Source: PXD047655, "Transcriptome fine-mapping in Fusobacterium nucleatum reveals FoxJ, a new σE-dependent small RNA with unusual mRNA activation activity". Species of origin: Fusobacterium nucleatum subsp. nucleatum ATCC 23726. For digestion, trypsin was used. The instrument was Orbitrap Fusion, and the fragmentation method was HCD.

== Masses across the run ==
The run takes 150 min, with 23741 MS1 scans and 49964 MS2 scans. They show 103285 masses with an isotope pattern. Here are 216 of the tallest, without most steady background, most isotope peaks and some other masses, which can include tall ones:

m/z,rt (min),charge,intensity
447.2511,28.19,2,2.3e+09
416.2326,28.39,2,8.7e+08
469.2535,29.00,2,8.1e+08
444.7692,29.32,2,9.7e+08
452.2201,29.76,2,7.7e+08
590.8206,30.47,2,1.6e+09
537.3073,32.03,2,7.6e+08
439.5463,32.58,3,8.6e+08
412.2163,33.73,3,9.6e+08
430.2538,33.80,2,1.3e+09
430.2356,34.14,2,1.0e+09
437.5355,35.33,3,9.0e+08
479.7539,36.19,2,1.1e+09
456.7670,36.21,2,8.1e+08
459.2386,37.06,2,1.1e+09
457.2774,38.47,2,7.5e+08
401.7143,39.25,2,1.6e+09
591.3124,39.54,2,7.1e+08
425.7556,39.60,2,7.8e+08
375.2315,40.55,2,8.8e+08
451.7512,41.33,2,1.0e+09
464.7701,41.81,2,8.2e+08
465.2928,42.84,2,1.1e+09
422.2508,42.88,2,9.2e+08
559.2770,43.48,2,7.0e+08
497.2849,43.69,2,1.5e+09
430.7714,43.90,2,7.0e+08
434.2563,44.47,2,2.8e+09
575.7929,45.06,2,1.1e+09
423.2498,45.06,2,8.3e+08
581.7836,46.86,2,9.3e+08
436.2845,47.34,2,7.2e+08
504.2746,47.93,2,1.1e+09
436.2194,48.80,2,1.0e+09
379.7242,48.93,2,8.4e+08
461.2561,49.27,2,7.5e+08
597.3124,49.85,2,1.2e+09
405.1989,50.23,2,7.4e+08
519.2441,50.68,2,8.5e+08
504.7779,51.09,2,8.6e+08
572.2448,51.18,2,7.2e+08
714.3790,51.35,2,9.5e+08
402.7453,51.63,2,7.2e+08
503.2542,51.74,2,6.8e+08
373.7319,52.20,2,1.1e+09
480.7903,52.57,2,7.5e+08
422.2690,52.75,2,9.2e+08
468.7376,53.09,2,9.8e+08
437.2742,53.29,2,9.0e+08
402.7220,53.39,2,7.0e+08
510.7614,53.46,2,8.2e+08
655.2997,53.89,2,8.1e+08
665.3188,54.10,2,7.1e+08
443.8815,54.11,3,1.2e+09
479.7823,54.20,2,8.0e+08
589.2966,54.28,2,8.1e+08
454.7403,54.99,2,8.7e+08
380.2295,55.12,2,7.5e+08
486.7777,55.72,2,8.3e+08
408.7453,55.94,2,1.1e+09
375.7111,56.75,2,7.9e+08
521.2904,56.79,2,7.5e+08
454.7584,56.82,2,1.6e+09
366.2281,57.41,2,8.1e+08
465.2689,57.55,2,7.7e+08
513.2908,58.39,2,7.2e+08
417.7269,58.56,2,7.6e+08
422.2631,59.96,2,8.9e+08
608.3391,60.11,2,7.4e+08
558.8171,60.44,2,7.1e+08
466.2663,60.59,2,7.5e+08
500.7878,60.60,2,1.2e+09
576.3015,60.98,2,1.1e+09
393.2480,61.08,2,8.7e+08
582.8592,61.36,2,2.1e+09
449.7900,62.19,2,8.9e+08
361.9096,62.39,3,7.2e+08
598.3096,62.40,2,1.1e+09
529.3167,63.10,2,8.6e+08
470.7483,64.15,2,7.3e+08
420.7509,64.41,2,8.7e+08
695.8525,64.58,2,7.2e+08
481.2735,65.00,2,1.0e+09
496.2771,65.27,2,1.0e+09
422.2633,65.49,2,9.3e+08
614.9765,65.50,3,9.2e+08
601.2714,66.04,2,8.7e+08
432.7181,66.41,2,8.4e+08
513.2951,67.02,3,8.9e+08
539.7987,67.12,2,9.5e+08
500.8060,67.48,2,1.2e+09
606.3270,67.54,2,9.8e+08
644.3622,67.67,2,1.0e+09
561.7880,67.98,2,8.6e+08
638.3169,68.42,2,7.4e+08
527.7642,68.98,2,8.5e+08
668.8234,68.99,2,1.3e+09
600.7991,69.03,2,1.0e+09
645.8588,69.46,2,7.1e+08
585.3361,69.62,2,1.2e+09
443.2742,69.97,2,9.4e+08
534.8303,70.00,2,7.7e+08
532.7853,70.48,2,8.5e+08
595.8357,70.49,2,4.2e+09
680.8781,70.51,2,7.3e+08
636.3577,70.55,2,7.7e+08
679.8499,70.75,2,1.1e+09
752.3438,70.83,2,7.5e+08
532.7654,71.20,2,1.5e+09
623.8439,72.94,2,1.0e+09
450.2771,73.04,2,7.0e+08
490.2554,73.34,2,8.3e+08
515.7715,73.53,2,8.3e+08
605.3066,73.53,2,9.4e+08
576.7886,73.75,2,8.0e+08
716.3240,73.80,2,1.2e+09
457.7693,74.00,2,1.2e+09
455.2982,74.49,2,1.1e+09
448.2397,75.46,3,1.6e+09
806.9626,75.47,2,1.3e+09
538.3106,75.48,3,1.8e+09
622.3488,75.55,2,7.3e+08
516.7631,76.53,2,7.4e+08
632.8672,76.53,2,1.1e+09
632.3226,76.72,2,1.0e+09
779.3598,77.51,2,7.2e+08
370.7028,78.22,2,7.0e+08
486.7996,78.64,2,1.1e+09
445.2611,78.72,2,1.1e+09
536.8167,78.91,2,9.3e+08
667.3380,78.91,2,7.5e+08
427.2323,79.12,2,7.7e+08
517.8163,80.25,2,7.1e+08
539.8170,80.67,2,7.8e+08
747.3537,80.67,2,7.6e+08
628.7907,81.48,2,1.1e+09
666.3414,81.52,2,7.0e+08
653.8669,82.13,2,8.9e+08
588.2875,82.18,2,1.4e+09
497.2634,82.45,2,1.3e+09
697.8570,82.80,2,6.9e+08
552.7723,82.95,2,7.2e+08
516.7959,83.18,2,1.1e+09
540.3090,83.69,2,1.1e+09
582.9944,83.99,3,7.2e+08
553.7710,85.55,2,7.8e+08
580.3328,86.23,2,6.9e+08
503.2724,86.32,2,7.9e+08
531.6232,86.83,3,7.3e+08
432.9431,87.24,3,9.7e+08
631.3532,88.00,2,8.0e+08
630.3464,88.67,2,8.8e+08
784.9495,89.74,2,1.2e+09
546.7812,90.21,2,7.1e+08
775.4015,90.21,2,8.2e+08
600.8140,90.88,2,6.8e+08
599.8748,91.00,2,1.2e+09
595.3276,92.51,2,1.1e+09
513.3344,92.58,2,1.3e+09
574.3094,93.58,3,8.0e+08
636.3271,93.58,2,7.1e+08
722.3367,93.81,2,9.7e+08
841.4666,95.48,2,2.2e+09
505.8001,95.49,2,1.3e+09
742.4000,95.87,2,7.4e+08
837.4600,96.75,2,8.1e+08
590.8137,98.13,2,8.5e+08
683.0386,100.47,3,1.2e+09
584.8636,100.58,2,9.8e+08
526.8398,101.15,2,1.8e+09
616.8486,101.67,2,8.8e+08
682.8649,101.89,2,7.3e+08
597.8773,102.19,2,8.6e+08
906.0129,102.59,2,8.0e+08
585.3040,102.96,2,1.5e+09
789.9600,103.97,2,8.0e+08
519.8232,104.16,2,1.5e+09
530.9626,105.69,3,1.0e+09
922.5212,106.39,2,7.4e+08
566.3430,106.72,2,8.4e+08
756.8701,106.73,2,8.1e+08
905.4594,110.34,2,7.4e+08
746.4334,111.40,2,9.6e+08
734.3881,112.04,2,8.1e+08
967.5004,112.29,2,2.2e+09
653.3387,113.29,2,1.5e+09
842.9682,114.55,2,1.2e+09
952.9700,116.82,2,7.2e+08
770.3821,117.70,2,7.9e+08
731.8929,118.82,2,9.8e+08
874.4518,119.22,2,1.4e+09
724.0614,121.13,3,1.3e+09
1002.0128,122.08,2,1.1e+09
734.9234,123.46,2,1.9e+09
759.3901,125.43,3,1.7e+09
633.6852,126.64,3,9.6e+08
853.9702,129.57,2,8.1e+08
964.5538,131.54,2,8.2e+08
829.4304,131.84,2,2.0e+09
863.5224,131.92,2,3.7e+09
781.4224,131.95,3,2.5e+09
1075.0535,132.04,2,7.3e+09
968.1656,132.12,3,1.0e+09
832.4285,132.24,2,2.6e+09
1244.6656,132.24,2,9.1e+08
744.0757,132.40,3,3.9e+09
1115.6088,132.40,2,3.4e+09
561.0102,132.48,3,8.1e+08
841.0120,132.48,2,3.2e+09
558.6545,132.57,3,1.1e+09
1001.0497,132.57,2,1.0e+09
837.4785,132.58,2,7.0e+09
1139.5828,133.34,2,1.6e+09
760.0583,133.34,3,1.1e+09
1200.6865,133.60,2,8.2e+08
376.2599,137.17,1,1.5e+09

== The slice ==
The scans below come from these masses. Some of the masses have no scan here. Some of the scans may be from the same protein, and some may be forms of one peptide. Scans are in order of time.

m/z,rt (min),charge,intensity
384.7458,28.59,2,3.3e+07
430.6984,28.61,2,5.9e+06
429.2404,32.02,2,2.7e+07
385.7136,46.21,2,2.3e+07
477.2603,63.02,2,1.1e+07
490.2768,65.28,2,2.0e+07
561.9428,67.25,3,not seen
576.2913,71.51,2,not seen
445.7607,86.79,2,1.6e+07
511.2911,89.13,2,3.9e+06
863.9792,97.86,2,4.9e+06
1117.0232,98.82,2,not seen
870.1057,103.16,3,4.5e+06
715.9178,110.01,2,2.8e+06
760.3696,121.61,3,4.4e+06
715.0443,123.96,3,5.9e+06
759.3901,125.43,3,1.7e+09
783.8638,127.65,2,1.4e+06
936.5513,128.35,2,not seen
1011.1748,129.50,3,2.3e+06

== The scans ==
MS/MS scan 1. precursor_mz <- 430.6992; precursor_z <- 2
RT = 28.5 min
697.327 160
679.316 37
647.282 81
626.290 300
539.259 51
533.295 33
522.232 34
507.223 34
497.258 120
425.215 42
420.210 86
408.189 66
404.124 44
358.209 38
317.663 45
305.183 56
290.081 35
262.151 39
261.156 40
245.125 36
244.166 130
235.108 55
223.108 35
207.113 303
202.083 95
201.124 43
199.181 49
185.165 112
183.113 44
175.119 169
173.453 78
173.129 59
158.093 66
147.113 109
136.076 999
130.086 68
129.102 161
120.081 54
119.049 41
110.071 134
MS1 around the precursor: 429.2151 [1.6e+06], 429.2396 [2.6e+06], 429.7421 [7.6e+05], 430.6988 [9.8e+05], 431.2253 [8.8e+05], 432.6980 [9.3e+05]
Interpretation: YASNYSR
Confidence: very strong, 99%
From: Peptidase S8/S53 domain-containing protein (HMPREF0397_1075, D5RCZ0)
Fragment ions:
175.119	y1 +R
262.151	y2 +S
425.215	y3 +Y
539.259	y4 +N
626.290	y5 +S
697.327	y6 +A
235.108	b2 +YA
158.093	y1-NH3
245.125	y2-NH3
408.189	y3-NH3
522.232	y4-NH3
679.316	y6-H2O
207.113	a2
202.083	SN internal
136.076	immonium Y

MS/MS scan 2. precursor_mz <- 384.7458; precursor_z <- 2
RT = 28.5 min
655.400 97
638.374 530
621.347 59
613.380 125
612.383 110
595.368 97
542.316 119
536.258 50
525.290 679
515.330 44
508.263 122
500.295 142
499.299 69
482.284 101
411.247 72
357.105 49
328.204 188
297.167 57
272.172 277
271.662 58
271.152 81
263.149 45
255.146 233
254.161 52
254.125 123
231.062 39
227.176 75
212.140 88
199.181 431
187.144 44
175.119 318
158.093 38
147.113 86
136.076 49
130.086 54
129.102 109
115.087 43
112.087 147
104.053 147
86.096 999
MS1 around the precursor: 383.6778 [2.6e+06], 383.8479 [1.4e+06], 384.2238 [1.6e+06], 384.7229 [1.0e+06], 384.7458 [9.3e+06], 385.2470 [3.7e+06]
Interpretation: RIGLGPR
Confidence: strong, 95%
From: Peptidase S8/S53 domain-containing protein (HMPREF0397_1075, D5RCZ0)
Fragment ions:
175.119	y1 +R
272.172	y2 +P
499.299	y5 +GLG
612.383	y6 +I
158.093	y1-NH3
254.161	y2-H2O
255.146	y2-NH3
595.368	y6-NH3
212.140	b4-NH3²⁺
86.096	immonium L/I
112.087	immonium R-NH3

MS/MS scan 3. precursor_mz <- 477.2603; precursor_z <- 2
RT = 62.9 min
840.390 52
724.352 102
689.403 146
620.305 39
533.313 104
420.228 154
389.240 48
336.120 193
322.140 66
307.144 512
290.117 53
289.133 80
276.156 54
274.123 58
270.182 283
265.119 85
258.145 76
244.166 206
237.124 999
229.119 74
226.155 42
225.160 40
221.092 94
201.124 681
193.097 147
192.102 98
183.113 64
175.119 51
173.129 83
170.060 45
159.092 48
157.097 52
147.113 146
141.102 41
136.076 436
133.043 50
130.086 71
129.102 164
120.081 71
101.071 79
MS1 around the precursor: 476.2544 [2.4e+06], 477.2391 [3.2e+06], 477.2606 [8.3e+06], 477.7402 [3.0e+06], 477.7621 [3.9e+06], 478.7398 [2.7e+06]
Interpretation: TYGVLIC(cam)K
Confidence: very strong, 99%
From: Peptidase S8/S53 domain-containing protein (HMPREF0397_1075, D5RCZ0)
Fragment ions:
147.113	y1 +K
307.144	y2 +C(cam)
420.228	y3 +I
533.313	y4 +L
689.403	y6 +GV
265.119	b2 +TY
322.140	b3 +G
129.102	y1-H2O
130.086	y1-NH3
289.133	y2-H2O
290.117	y2-NH3
237.124	a2
157.097	GV internal
193.097	YG-CO internal
221.092	YG internal
270.182	GVL internal
274.123	IC(cam) internal
133.043	immonium C(cam)
136.076	immonium Y

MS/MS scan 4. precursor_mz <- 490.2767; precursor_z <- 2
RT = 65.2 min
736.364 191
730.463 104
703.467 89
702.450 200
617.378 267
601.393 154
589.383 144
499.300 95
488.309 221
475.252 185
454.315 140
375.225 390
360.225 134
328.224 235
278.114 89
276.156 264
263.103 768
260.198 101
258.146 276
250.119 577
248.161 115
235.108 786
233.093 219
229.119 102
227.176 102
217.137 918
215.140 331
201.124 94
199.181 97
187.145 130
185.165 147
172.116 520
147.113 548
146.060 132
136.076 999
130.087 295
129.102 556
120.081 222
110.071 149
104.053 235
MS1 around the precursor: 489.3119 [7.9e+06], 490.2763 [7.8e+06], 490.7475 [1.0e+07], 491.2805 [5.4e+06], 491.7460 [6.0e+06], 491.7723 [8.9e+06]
Interpretation: NYTLIVEK
Confidence: very strong, 99%
From: Peptidase S8/S53 domain-containing protein (HMPREF0397_1075, D5RCZ0)
Fragment ions:
147.113	y1 +K
276.156	y2 +E
375.225	y3 +V
488.309	y4 +I
601.393	y5 +L
278.114	b2 +NY
129.102	y1-H2O
130.087	y1-NH3
258.146	y2-H2O
250.119	a2
328.224	TLI internal
136.076	immonium Y

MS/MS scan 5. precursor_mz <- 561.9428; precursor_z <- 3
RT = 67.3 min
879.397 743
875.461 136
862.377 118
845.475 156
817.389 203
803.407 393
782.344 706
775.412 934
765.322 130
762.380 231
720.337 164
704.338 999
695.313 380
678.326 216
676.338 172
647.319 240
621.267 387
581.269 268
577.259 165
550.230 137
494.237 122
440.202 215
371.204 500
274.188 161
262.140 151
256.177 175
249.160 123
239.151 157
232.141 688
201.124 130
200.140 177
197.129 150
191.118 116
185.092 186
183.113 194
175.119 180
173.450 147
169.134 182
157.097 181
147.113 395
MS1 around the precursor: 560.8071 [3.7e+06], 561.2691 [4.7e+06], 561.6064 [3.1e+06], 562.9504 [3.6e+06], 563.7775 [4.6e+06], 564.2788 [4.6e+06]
Interpretation: QVYTTSEIGKWEDK
Confidence: strong, 90%
From: Uncharacterized protein (HMPREF0397_1345, D5RDR0)
Fragment ions:
147.113	y1 +K
262.140	y2 +D
577.259	y4 +WE
762.380	y6 +GK
875.461	y7 +I
647.319	b11²⁺
494.237	y8-NH3²⁺
720.337	y12-NH3²⁺
200.140	a2

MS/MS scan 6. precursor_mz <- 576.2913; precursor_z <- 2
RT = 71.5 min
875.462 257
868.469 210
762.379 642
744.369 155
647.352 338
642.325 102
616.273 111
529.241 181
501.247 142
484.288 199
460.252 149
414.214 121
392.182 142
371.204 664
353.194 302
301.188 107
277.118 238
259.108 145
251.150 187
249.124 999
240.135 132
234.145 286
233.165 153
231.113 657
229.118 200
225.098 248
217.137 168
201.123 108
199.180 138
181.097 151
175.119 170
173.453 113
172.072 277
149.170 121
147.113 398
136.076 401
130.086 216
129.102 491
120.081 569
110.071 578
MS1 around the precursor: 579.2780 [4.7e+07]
Interpretation: EFIDYLHSK
Confidence: very strong, 99%
From: Putative HAD hydrolase, TIGR01457 family (HMPREF0397_1464, D5RE29)
Fragment ions:
147.113	y1 +K
234.145	y2 +S
371.204	y3 +H
484.288	y4 +L
647.352	y5 +Y
762.379	y6 +D
875.462	y7 +I
277.118	b2 +EF
129.102	y1-H2O
130.086	y1-NH3
353.194	y3-H2O
744.369	y6-H2O
259.108	b2-H2O
249.124	a2
201.123	ID-CO internal
225.098	HS internal
229.118	ID internal
251.150	LH internal
392.182	IDY internal
414.214	YLH internal
501.247	YLHS internal
529.241	DYLH internal
110.071	immonium H
120.081	immonium F
136.076	immonium Y

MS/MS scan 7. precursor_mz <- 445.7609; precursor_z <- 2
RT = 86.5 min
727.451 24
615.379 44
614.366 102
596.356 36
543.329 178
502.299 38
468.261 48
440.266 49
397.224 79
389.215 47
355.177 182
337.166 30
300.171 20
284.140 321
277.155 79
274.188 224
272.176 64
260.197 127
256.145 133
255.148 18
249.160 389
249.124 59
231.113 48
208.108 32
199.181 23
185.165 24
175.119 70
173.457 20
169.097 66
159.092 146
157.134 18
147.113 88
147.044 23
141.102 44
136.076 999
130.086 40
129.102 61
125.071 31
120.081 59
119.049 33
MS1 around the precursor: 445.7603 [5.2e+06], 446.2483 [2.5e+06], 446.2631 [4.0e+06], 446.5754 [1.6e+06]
Interpretation: YLAPWIK
Confidence: very strong, 99%
From: Peptidase S8/S53 domain-containing protein (HMPREF0397_1075, D5RCZ0)
Fragment ions:
147.113	y1 +K
260.197	y2 +I
543.329	y4 +PW
614.366	y5 +A
727.451	y6 +L
277.155	b2 +YL
129.102	y1-H2O
130.086	y1-NH3
249.160	a2
141.102	AP-CO internal
169.097	AP internal
256.145	PW-CO internal
272.176	WI-CO internal
284.140	PW internal
300.171	WI internal
355.177	APW internal
397.224	PWI internal
468.261	LAPW internal
136.076	immonium Y
159.092	immonium W

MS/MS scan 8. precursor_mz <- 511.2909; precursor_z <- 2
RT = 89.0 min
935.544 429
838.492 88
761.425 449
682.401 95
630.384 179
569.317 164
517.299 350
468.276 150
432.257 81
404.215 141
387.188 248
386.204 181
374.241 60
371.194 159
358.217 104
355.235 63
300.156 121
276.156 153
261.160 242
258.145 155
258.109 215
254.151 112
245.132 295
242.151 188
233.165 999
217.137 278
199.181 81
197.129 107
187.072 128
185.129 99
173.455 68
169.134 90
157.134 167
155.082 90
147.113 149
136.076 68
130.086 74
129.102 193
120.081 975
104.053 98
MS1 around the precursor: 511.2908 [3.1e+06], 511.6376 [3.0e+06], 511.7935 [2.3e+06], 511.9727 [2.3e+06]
Interpretation: FIMILQEK
Confidence: very strong, 99%
From: Peptidase S8/S53 domain-containing protein (HMPREF0397_1075, D5RCZ0)
Fragment ions:
147.113	y1 +K
276.156	y2 +E
404.215	y3 +Q
517.299	y4 +L
630.384	y5 +I
761.425	y6 +M
261.160	b2 +FI
129.102	y1-H2O
130.086	y1-NH3
258.145	y2-H2O
386.204	y3-H2O
387.188	y3-NH3
233.165	a2
217.137	IM-CO internal
245.132	IM internal
258.109	QE internal
355.235	ILQ internal
358.217	IMI internal
104.053	immonium M
120.081	immonium F
Looks chimeric with: IAGELLPGVIHVSAR, charge 3, m/z 511.30; its peaks: b2 185.129, b3 242.151, b4 371.194, y4 432.257, y5 569.317, y6 682.401, y8 838.492, y9 935.544

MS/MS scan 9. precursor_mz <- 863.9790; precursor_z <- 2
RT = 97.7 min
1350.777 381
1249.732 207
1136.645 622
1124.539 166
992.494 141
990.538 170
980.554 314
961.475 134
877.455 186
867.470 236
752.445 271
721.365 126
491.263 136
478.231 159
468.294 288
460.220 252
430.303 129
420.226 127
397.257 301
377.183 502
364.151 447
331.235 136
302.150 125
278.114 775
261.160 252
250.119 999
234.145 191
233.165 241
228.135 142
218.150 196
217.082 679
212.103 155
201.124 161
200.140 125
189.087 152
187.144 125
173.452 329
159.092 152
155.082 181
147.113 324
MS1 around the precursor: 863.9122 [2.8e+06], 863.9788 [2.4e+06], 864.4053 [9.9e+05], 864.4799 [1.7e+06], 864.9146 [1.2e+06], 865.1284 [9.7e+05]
Interpretation: NYVTLGVIDNGIAHIK
Confidence: very strong, 99%
From: Peptidase S8/S53 domain-containing protein (HMPREF0397_1075, D5RCZ0)
Fragment ions:
147.113	y1 +K
397.257	y3 +HI
468.294	y4 +A
752.445	y7 +NGI
867.470	y8 +D
980.554	y9 +I
1136.645	y11 +GV
1249.732	y12 +L
1350.777	y13 +T
278.114	b2 +NY
377.183	b3 +V
478.231	b4 +T
460.220	b4-H2O
250.119	a2
201.124	VT internal

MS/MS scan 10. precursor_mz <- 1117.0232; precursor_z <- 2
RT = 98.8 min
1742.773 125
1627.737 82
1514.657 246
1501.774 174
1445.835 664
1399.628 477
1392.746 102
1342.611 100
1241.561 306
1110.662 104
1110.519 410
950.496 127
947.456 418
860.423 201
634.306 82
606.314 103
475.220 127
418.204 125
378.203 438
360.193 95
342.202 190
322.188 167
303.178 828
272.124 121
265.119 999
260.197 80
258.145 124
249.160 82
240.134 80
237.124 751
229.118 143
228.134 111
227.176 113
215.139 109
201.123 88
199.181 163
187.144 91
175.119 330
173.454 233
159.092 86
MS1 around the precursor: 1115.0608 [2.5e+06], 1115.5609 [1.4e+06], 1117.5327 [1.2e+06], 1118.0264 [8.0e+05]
Interpretation: TYIIDLDGTMYSGGTNIDGAR
Confidence: very strong, 99%
From: Putative HAD hydrolase, TIGR01457 family (HMPREF0397_1464, D5RE29)
Fragment ions:
175.119	y1 +R
303.178	y3 +GA
418.204	y4 +D
860.423	y9
947.456	y10 +S
1110.519	y11 +Y
1241.561	y12 +M
1342.611	y13 +T
1399.628	y14 +G
1514.657	y15 +D
1627.737	y16 +L
1742.773	y17 +D
265.119	b2 +TY
378.203	b3 +I
606.314	b5 +ID
360.193	b3-H2O
237.124	a2
199.181	II-CO internal
201.123	ID-CO internal
227.176	II internal
228.134	NI internal
229.118	ID internal
342.202	IID internal

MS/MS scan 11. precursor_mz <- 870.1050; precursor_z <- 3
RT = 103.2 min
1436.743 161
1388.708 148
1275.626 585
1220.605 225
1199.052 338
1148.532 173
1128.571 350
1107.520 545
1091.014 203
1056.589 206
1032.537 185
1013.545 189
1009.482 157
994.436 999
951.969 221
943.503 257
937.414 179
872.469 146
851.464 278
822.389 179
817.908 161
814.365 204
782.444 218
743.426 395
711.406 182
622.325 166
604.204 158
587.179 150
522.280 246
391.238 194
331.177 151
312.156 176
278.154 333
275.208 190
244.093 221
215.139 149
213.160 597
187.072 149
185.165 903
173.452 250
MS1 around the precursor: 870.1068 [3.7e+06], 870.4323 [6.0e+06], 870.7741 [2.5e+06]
Interpretation: GTIKPDVASYGGELLLGDNGEMIMK
Confidence: very strong, 99%
From: Peptidase S8/S53 domain-containing protein (HMPREF0397_1075, D5RCZ0)
Fragment ions:
278.154	y2 +MK
391.238	y3 +I
522.280	y4 +M
822.389	y7 +NGE
937.414	y8 +D
994.436	y9 +G
1107.520	y10 +L
1220.605	y11 +L
711.406	b7
782.444	b8 +A
1032.537	b10 +SY
1275.626	b13 +GGE
1388.708	b14 +L
851.464	b9-H2O
1128.571	b12-H2O
187.072	GE internal
215.139	TI internal
244.093	GGE internal
312.156	PDV internal

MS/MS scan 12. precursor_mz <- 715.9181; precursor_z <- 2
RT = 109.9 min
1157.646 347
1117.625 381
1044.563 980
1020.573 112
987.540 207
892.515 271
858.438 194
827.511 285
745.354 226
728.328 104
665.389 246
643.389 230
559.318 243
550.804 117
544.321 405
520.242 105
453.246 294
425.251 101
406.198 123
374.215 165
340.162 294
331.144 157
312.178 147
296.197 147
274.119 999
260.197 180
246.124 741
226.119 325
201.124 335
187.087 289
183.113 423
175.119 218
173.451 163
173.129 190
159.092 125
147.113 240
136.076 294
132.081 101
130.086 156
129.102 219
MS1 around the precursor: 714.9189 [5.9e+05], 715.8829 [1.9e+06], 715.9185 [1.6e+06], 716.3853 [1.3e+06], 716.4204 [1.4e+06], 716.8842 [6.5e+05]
Interpretation: VTLPQNIYEIIK
Confidence: very strong, 99%
From: Uncharacterized protein (HMPREF0397_1345, D5RDR0)
Fragment ions:
147.113	y1 +K
260.197	y2 +I
665.389	y5 +YEI
892.515	y7 +NI
1020.573	y8 +Q
1117.625	y9 +P
559.318	y9²⁺
201.124	b2 +VT
129.102	y1-H2O
130.086	y1-NH3
550.804	y9-NH3²⁺
183.113	b2-H2O
296.197	b3-H2O
173.129	a2
340.162	PQN internal
406.198	IYE internal
453.246	LPQN internal
520.242	NIYE internal
745.354	PQNIYE internal
136.076	immonium Y
Looks chimeric with: SWIGC(cam)IAVGIAQR, charge 2, m/z 715.88; its peaks: y1 175.119, b2 274.119, y3 374.215, y5 544.321, y6 643.389, y8 827.511, y9 987.540, y10 1044.563, y11 1157.646

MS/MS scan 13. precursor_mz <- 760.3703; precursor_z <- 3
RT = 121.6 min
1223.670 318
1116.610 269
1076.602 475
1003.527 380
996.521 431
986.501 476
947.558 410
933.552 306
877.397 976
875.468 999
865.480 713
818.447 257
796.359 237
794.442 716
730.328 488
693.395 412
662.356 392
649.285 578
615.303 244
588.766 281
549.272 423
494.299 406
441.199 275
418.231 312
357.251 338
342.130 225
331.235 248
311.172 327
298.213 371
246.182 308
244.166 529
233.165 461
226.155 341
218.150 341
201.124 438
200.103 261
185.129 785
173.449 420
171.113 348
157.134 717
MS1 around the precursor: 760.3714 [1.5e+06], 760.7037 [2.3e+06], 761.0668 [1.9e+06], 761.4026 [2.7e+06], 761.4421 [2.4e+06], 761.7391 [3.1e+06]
Interpretation: DIKEEDFFTSAMATAQYIAK
Confidence: very strong, 99%
From: Putative HAD hydrolase, TIGR01457 family (HMPREF0397_1464, D5RE29)
Fragment ions:
218.150	y2 +AK
331.235	y3 +I
494.299	y4 +Y
693.395	y6 +AQ
794.442	y7 +T
865.480	y8 +A
996.521	y9 +M
615.303	b5
730.328	b6 +D
877.397	b7 +F
201.124	a2

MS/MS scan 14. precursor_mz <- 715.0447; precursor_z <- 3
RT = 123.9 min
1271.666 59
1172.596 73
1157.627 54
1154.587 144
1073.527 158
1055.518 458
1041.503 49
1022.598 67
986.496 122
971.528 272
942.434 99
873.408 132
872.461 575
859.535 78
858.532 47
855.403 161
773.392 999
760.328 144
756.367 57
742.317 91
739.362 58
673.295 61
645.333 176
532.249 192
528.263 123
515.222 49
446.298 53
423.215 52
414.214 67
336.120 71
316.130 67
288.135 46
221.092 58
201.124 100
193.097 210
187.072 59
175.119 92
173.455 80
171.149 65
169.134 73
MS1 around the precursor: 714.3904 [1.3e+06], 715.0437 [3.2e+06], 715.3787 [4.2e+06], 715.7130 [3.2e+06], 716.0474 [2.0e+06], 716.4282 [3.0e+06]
Interpretation: LYHGSDSLLSVVVGAINNER
Confidence: very strong, 99%
From: Peptidase S8/S53 domain-containing protein (HMPREF0397_1075, D5RCZ0)
Fragment ions:
175.119	y1 +R
532.249	y4 +NNE
645.333	y5 +I
773.392	y7 +GA
872.461	y8 +V
971.528	y9 +V
1157.627	y11 +SV
414.214	b3 +LYH
673.295	b6 +GSD
760.328	b7 +S
873.408	b8 +L
986.496	b9 +L
1073.527	b10 +S
1172.596	b11 +V
1271.666	b12 +V
515.222	y4-NH3
756.367	y7-NH3
742.317	b7-H2O
855.403	b8-H2O
1055.518	b10-H2O
528.263	b10-H2O²⁺
1154.587	b11-H2O
201.124	SL internal

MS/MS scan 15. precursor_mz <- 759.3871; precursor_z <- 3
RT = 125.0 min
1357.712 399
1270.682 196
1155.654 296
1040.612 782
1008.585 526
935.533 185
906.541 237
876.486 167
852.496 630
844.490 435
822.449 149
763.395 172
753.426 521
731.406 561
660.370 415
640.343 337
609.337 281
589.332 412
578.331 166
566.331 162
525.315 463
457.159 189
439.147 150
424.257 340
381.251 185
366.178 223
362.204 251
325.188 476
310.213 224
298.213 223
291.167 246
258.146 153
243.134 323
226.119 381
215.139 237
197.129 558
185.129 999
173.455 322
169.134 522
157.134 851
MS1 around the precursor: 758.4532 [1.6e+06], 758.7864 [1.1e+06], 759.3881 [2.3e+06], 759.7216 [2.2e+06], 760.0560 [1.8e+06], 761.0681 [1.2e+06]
Interpretation: LAIEEDTFSDFGVVLDHLQK
Confidence: very strong, 99%
From: Peptidase S8/S53 domain-containing protein (HMPREF0397_1075, D5RCZ0)
Fragment ions:
525.315	y4
640.343	y5 +D
753.426	y6 +L
852.496	y7 +V
1008.585	y9 +GV
1155.654	y10 +F
578.331	y10²⁺
1270.682	y11 +D
1357.712	y12 +S
185.129	b2 +LA
298.213	b3 +I
258.146	y2-NH3
157.134	a2
215.139	IE-CO internal
243.134	IE internal
366.178	LDH internal

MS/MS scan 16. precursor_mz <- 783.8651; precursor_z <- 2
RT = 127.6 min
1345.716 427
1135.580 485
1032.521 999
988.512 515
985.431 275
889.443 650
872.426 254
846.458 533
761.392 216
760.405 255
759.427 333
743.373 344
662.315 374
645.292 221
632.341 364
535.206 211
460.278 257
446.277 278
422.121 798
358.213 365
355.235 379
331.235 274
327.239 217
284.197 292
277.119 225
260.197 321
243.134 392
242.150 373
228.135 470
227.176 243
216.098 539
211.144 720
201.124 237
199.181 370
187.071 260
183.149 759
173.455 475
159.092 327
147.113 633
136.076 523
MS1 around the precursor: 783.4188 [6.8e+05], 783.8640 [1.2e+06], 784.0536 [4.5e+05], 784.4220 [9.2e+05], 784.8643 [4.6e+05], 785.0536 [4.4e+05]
Interpretation: C(pyrocam)FMLGESGLEEALK
Confidence: weak, 60%
Close rivals: C(pyrocam)FMIGESGLEEALK (very weak, 10%)
The sequence fits with Ile and with Leu.
From: Putative HAD hydrolase, TIGR01457 family (HMPREF0397_1464, D5RE29), if the peptide is right
Fragment ions (first sequence):
147.113	y1 +K
260.197	y2 +L
331.235	y3 +A
460.278	y4 +E
759.427	y7 +GLE
846.458	y8 +S
1032.521	y10 +GE
422.121	b3 +C(pyrocam)FM
535.206	b4 +L

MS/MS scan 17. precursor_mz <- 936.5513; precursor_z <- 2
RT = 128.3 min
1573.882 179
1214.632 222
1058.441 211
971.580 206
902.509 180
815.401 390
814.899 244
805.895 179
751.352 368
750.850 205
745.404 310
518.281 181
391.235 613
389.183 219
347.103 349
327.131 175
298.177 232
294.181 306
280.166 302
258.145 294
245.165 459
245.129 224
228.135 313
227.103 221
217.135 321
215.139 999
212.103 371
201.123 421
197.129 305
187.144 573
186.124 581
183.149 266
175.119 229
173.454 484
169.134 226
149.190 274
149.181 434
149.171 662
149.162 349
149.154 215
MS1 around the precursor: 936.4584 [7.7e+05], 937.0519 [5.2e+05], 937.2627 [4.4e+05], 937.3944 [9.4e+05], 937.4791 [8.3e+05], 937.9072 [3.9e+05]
Interpretation: IGKPYQTILNILLEEK
Confidence: weak, 60%
From: Putative HAD hydrolase, TIGR01457 family (HMPREF0397_1464, D5RE29), if the peptide is right
Fragment ions:
518.281	y4
971.580	y8
1573.882	y13
258.145	y2-H2O

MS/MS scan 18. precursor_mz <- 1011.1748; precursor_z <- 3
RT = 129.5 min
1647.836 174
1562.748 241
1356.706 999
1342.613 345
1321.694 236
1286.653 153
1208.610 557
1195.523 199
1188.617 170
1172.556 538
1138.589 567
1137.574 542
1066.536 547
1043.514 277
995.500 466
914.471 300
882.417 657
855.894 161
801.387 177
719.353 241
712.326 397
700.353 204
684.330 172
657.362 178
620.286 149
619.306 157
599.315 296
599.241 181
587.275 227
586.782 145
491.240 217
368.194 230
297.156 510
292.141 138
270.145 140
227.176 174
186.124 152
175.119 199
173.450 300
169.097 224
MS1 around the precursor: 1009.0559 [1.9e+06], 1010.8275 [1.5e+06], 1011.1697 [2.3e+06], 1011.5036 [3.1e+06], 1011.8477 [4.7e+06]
Interpretation: NTDRNLSIEEIGYGIPATSTEILSYFK
Confidence: strong, 90%
From: Peptidase S8/S53 domain-containing protein (HMPREF0397_1075, D5RCZ0)
Fragment ions:
657.362	y5
1188.617	y10
1356.706	y12 +PA
801.387	b7
914.471	b8 +I
1043.514	b9 +E
1172.556	b10 +E
586.782	b10²⁺
1562.748	b14
270.145	PAT internal

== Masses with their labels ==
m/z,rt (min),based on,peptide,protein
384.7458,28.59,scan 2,RIGLGPR,Peptidase S8/S53 domain-containing protein (D5RCZ0)
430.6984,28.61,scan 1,YASNYSR,Peptidase S8/S53 domain-containing protein (D5RCZ0)
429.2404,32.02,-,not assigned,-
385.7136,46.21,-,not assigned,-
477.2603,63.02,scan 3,TYGVLIC(cam)K,Peptidase S8/S53 domain-containing protein (D5RCZ0)
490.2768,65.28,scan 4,NYTLIVEK,Peptidase S8/S53 domain-containing protein (D5RCZ0)
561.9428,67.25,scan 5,QVYTTSEIGKWEDK,Uncharacterized protein (D5RDR0)
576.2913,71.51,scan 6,EFIDYLHSK,"Putative HAD hydrolase, TIGR01457 family (D5RE29)"
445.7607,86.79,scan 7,YLAPWIK,Peptidase S8/S53 domain-containing protein (D5RCZ0)
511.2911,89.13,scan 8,FIMILQEK,Peptidase S8/S53 domain-containing protein (D5RCZ0)
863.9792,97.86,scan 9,NYVTLGVIDNGIAHIK,Peptidase S8/S53 domain-containing protein (D5RCZ0)
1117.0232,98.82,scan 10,TYIIDLDGTMYSGGTNIDGAR,"Putative HAD hydrolase, TIGR01457 family (D5RE29)"
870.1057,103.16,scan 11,GTIKPDVASYGGELLLGDNGEMIMK,Peptidase S8/S53 domain-containing protein (D5RCZ0)
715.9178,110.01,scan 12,VTLPQNIYEIIK,Uncharacterized protein (D5RDR0)
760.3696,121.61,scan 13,DIKEEDFFTSAMATAQYIAK,"Putative HAD hydrolase, TIGR01457 family (D5RE29)"
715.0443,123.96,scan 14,LYHGSDSLLSVVVGAINNER,Peptidase S8/S53 domain-containing protein (D5RCZ0)
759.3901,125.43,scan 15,LAIEEDTFSDFGVVLDHLQK,Peptidase S8/S53 domain-containing protein (D5RCZ0)
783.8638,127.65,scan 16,C(pyrocam)FMLGESGLEEALK (uncertain),"Putative HAD hydrolase, TIGR01457 family (D5RE29), if the peptide is right"
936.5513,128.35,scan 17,IGKPYQTILNILLEEK (uncertain),"Putative HAD hydrolase, TIGR01457 family (D5RE29), if the peptide is right"
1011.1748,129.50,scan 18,NTDRNLSIEEIGYGIPATSTEILSYFK,Peptidase S8/S53 domain-containing protein (D5RCZ0)

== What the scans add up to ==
- Scans 1, 2, 3, 4, 7, 8, 9, 11, 14, 15 and 18: 11 peptides of Peptidase S8/S53 domain-containing protein (HMPREF0397_1075, D5RCZ0). These scans cover residues 59-66, 103-125, 209-236, 253-310, 370-396 and 488-495 of its 497 residues.
- Scans 5 and 12: 2 peptides of Uncharacterized protein (HMPREF0397_1345, D5RDR0). These scans cover residues 10-21 and 178-191 of its 286 residues.
- Scans 6, 10 and 13: 3 peptides of Putative HAD hydrolase, TIGR01457 family (HMPREF0397_1464, D5RE29). These scans cover residues 3-32 and 61-80 of its 252 residues. Scans 16 and 17 may belong here too.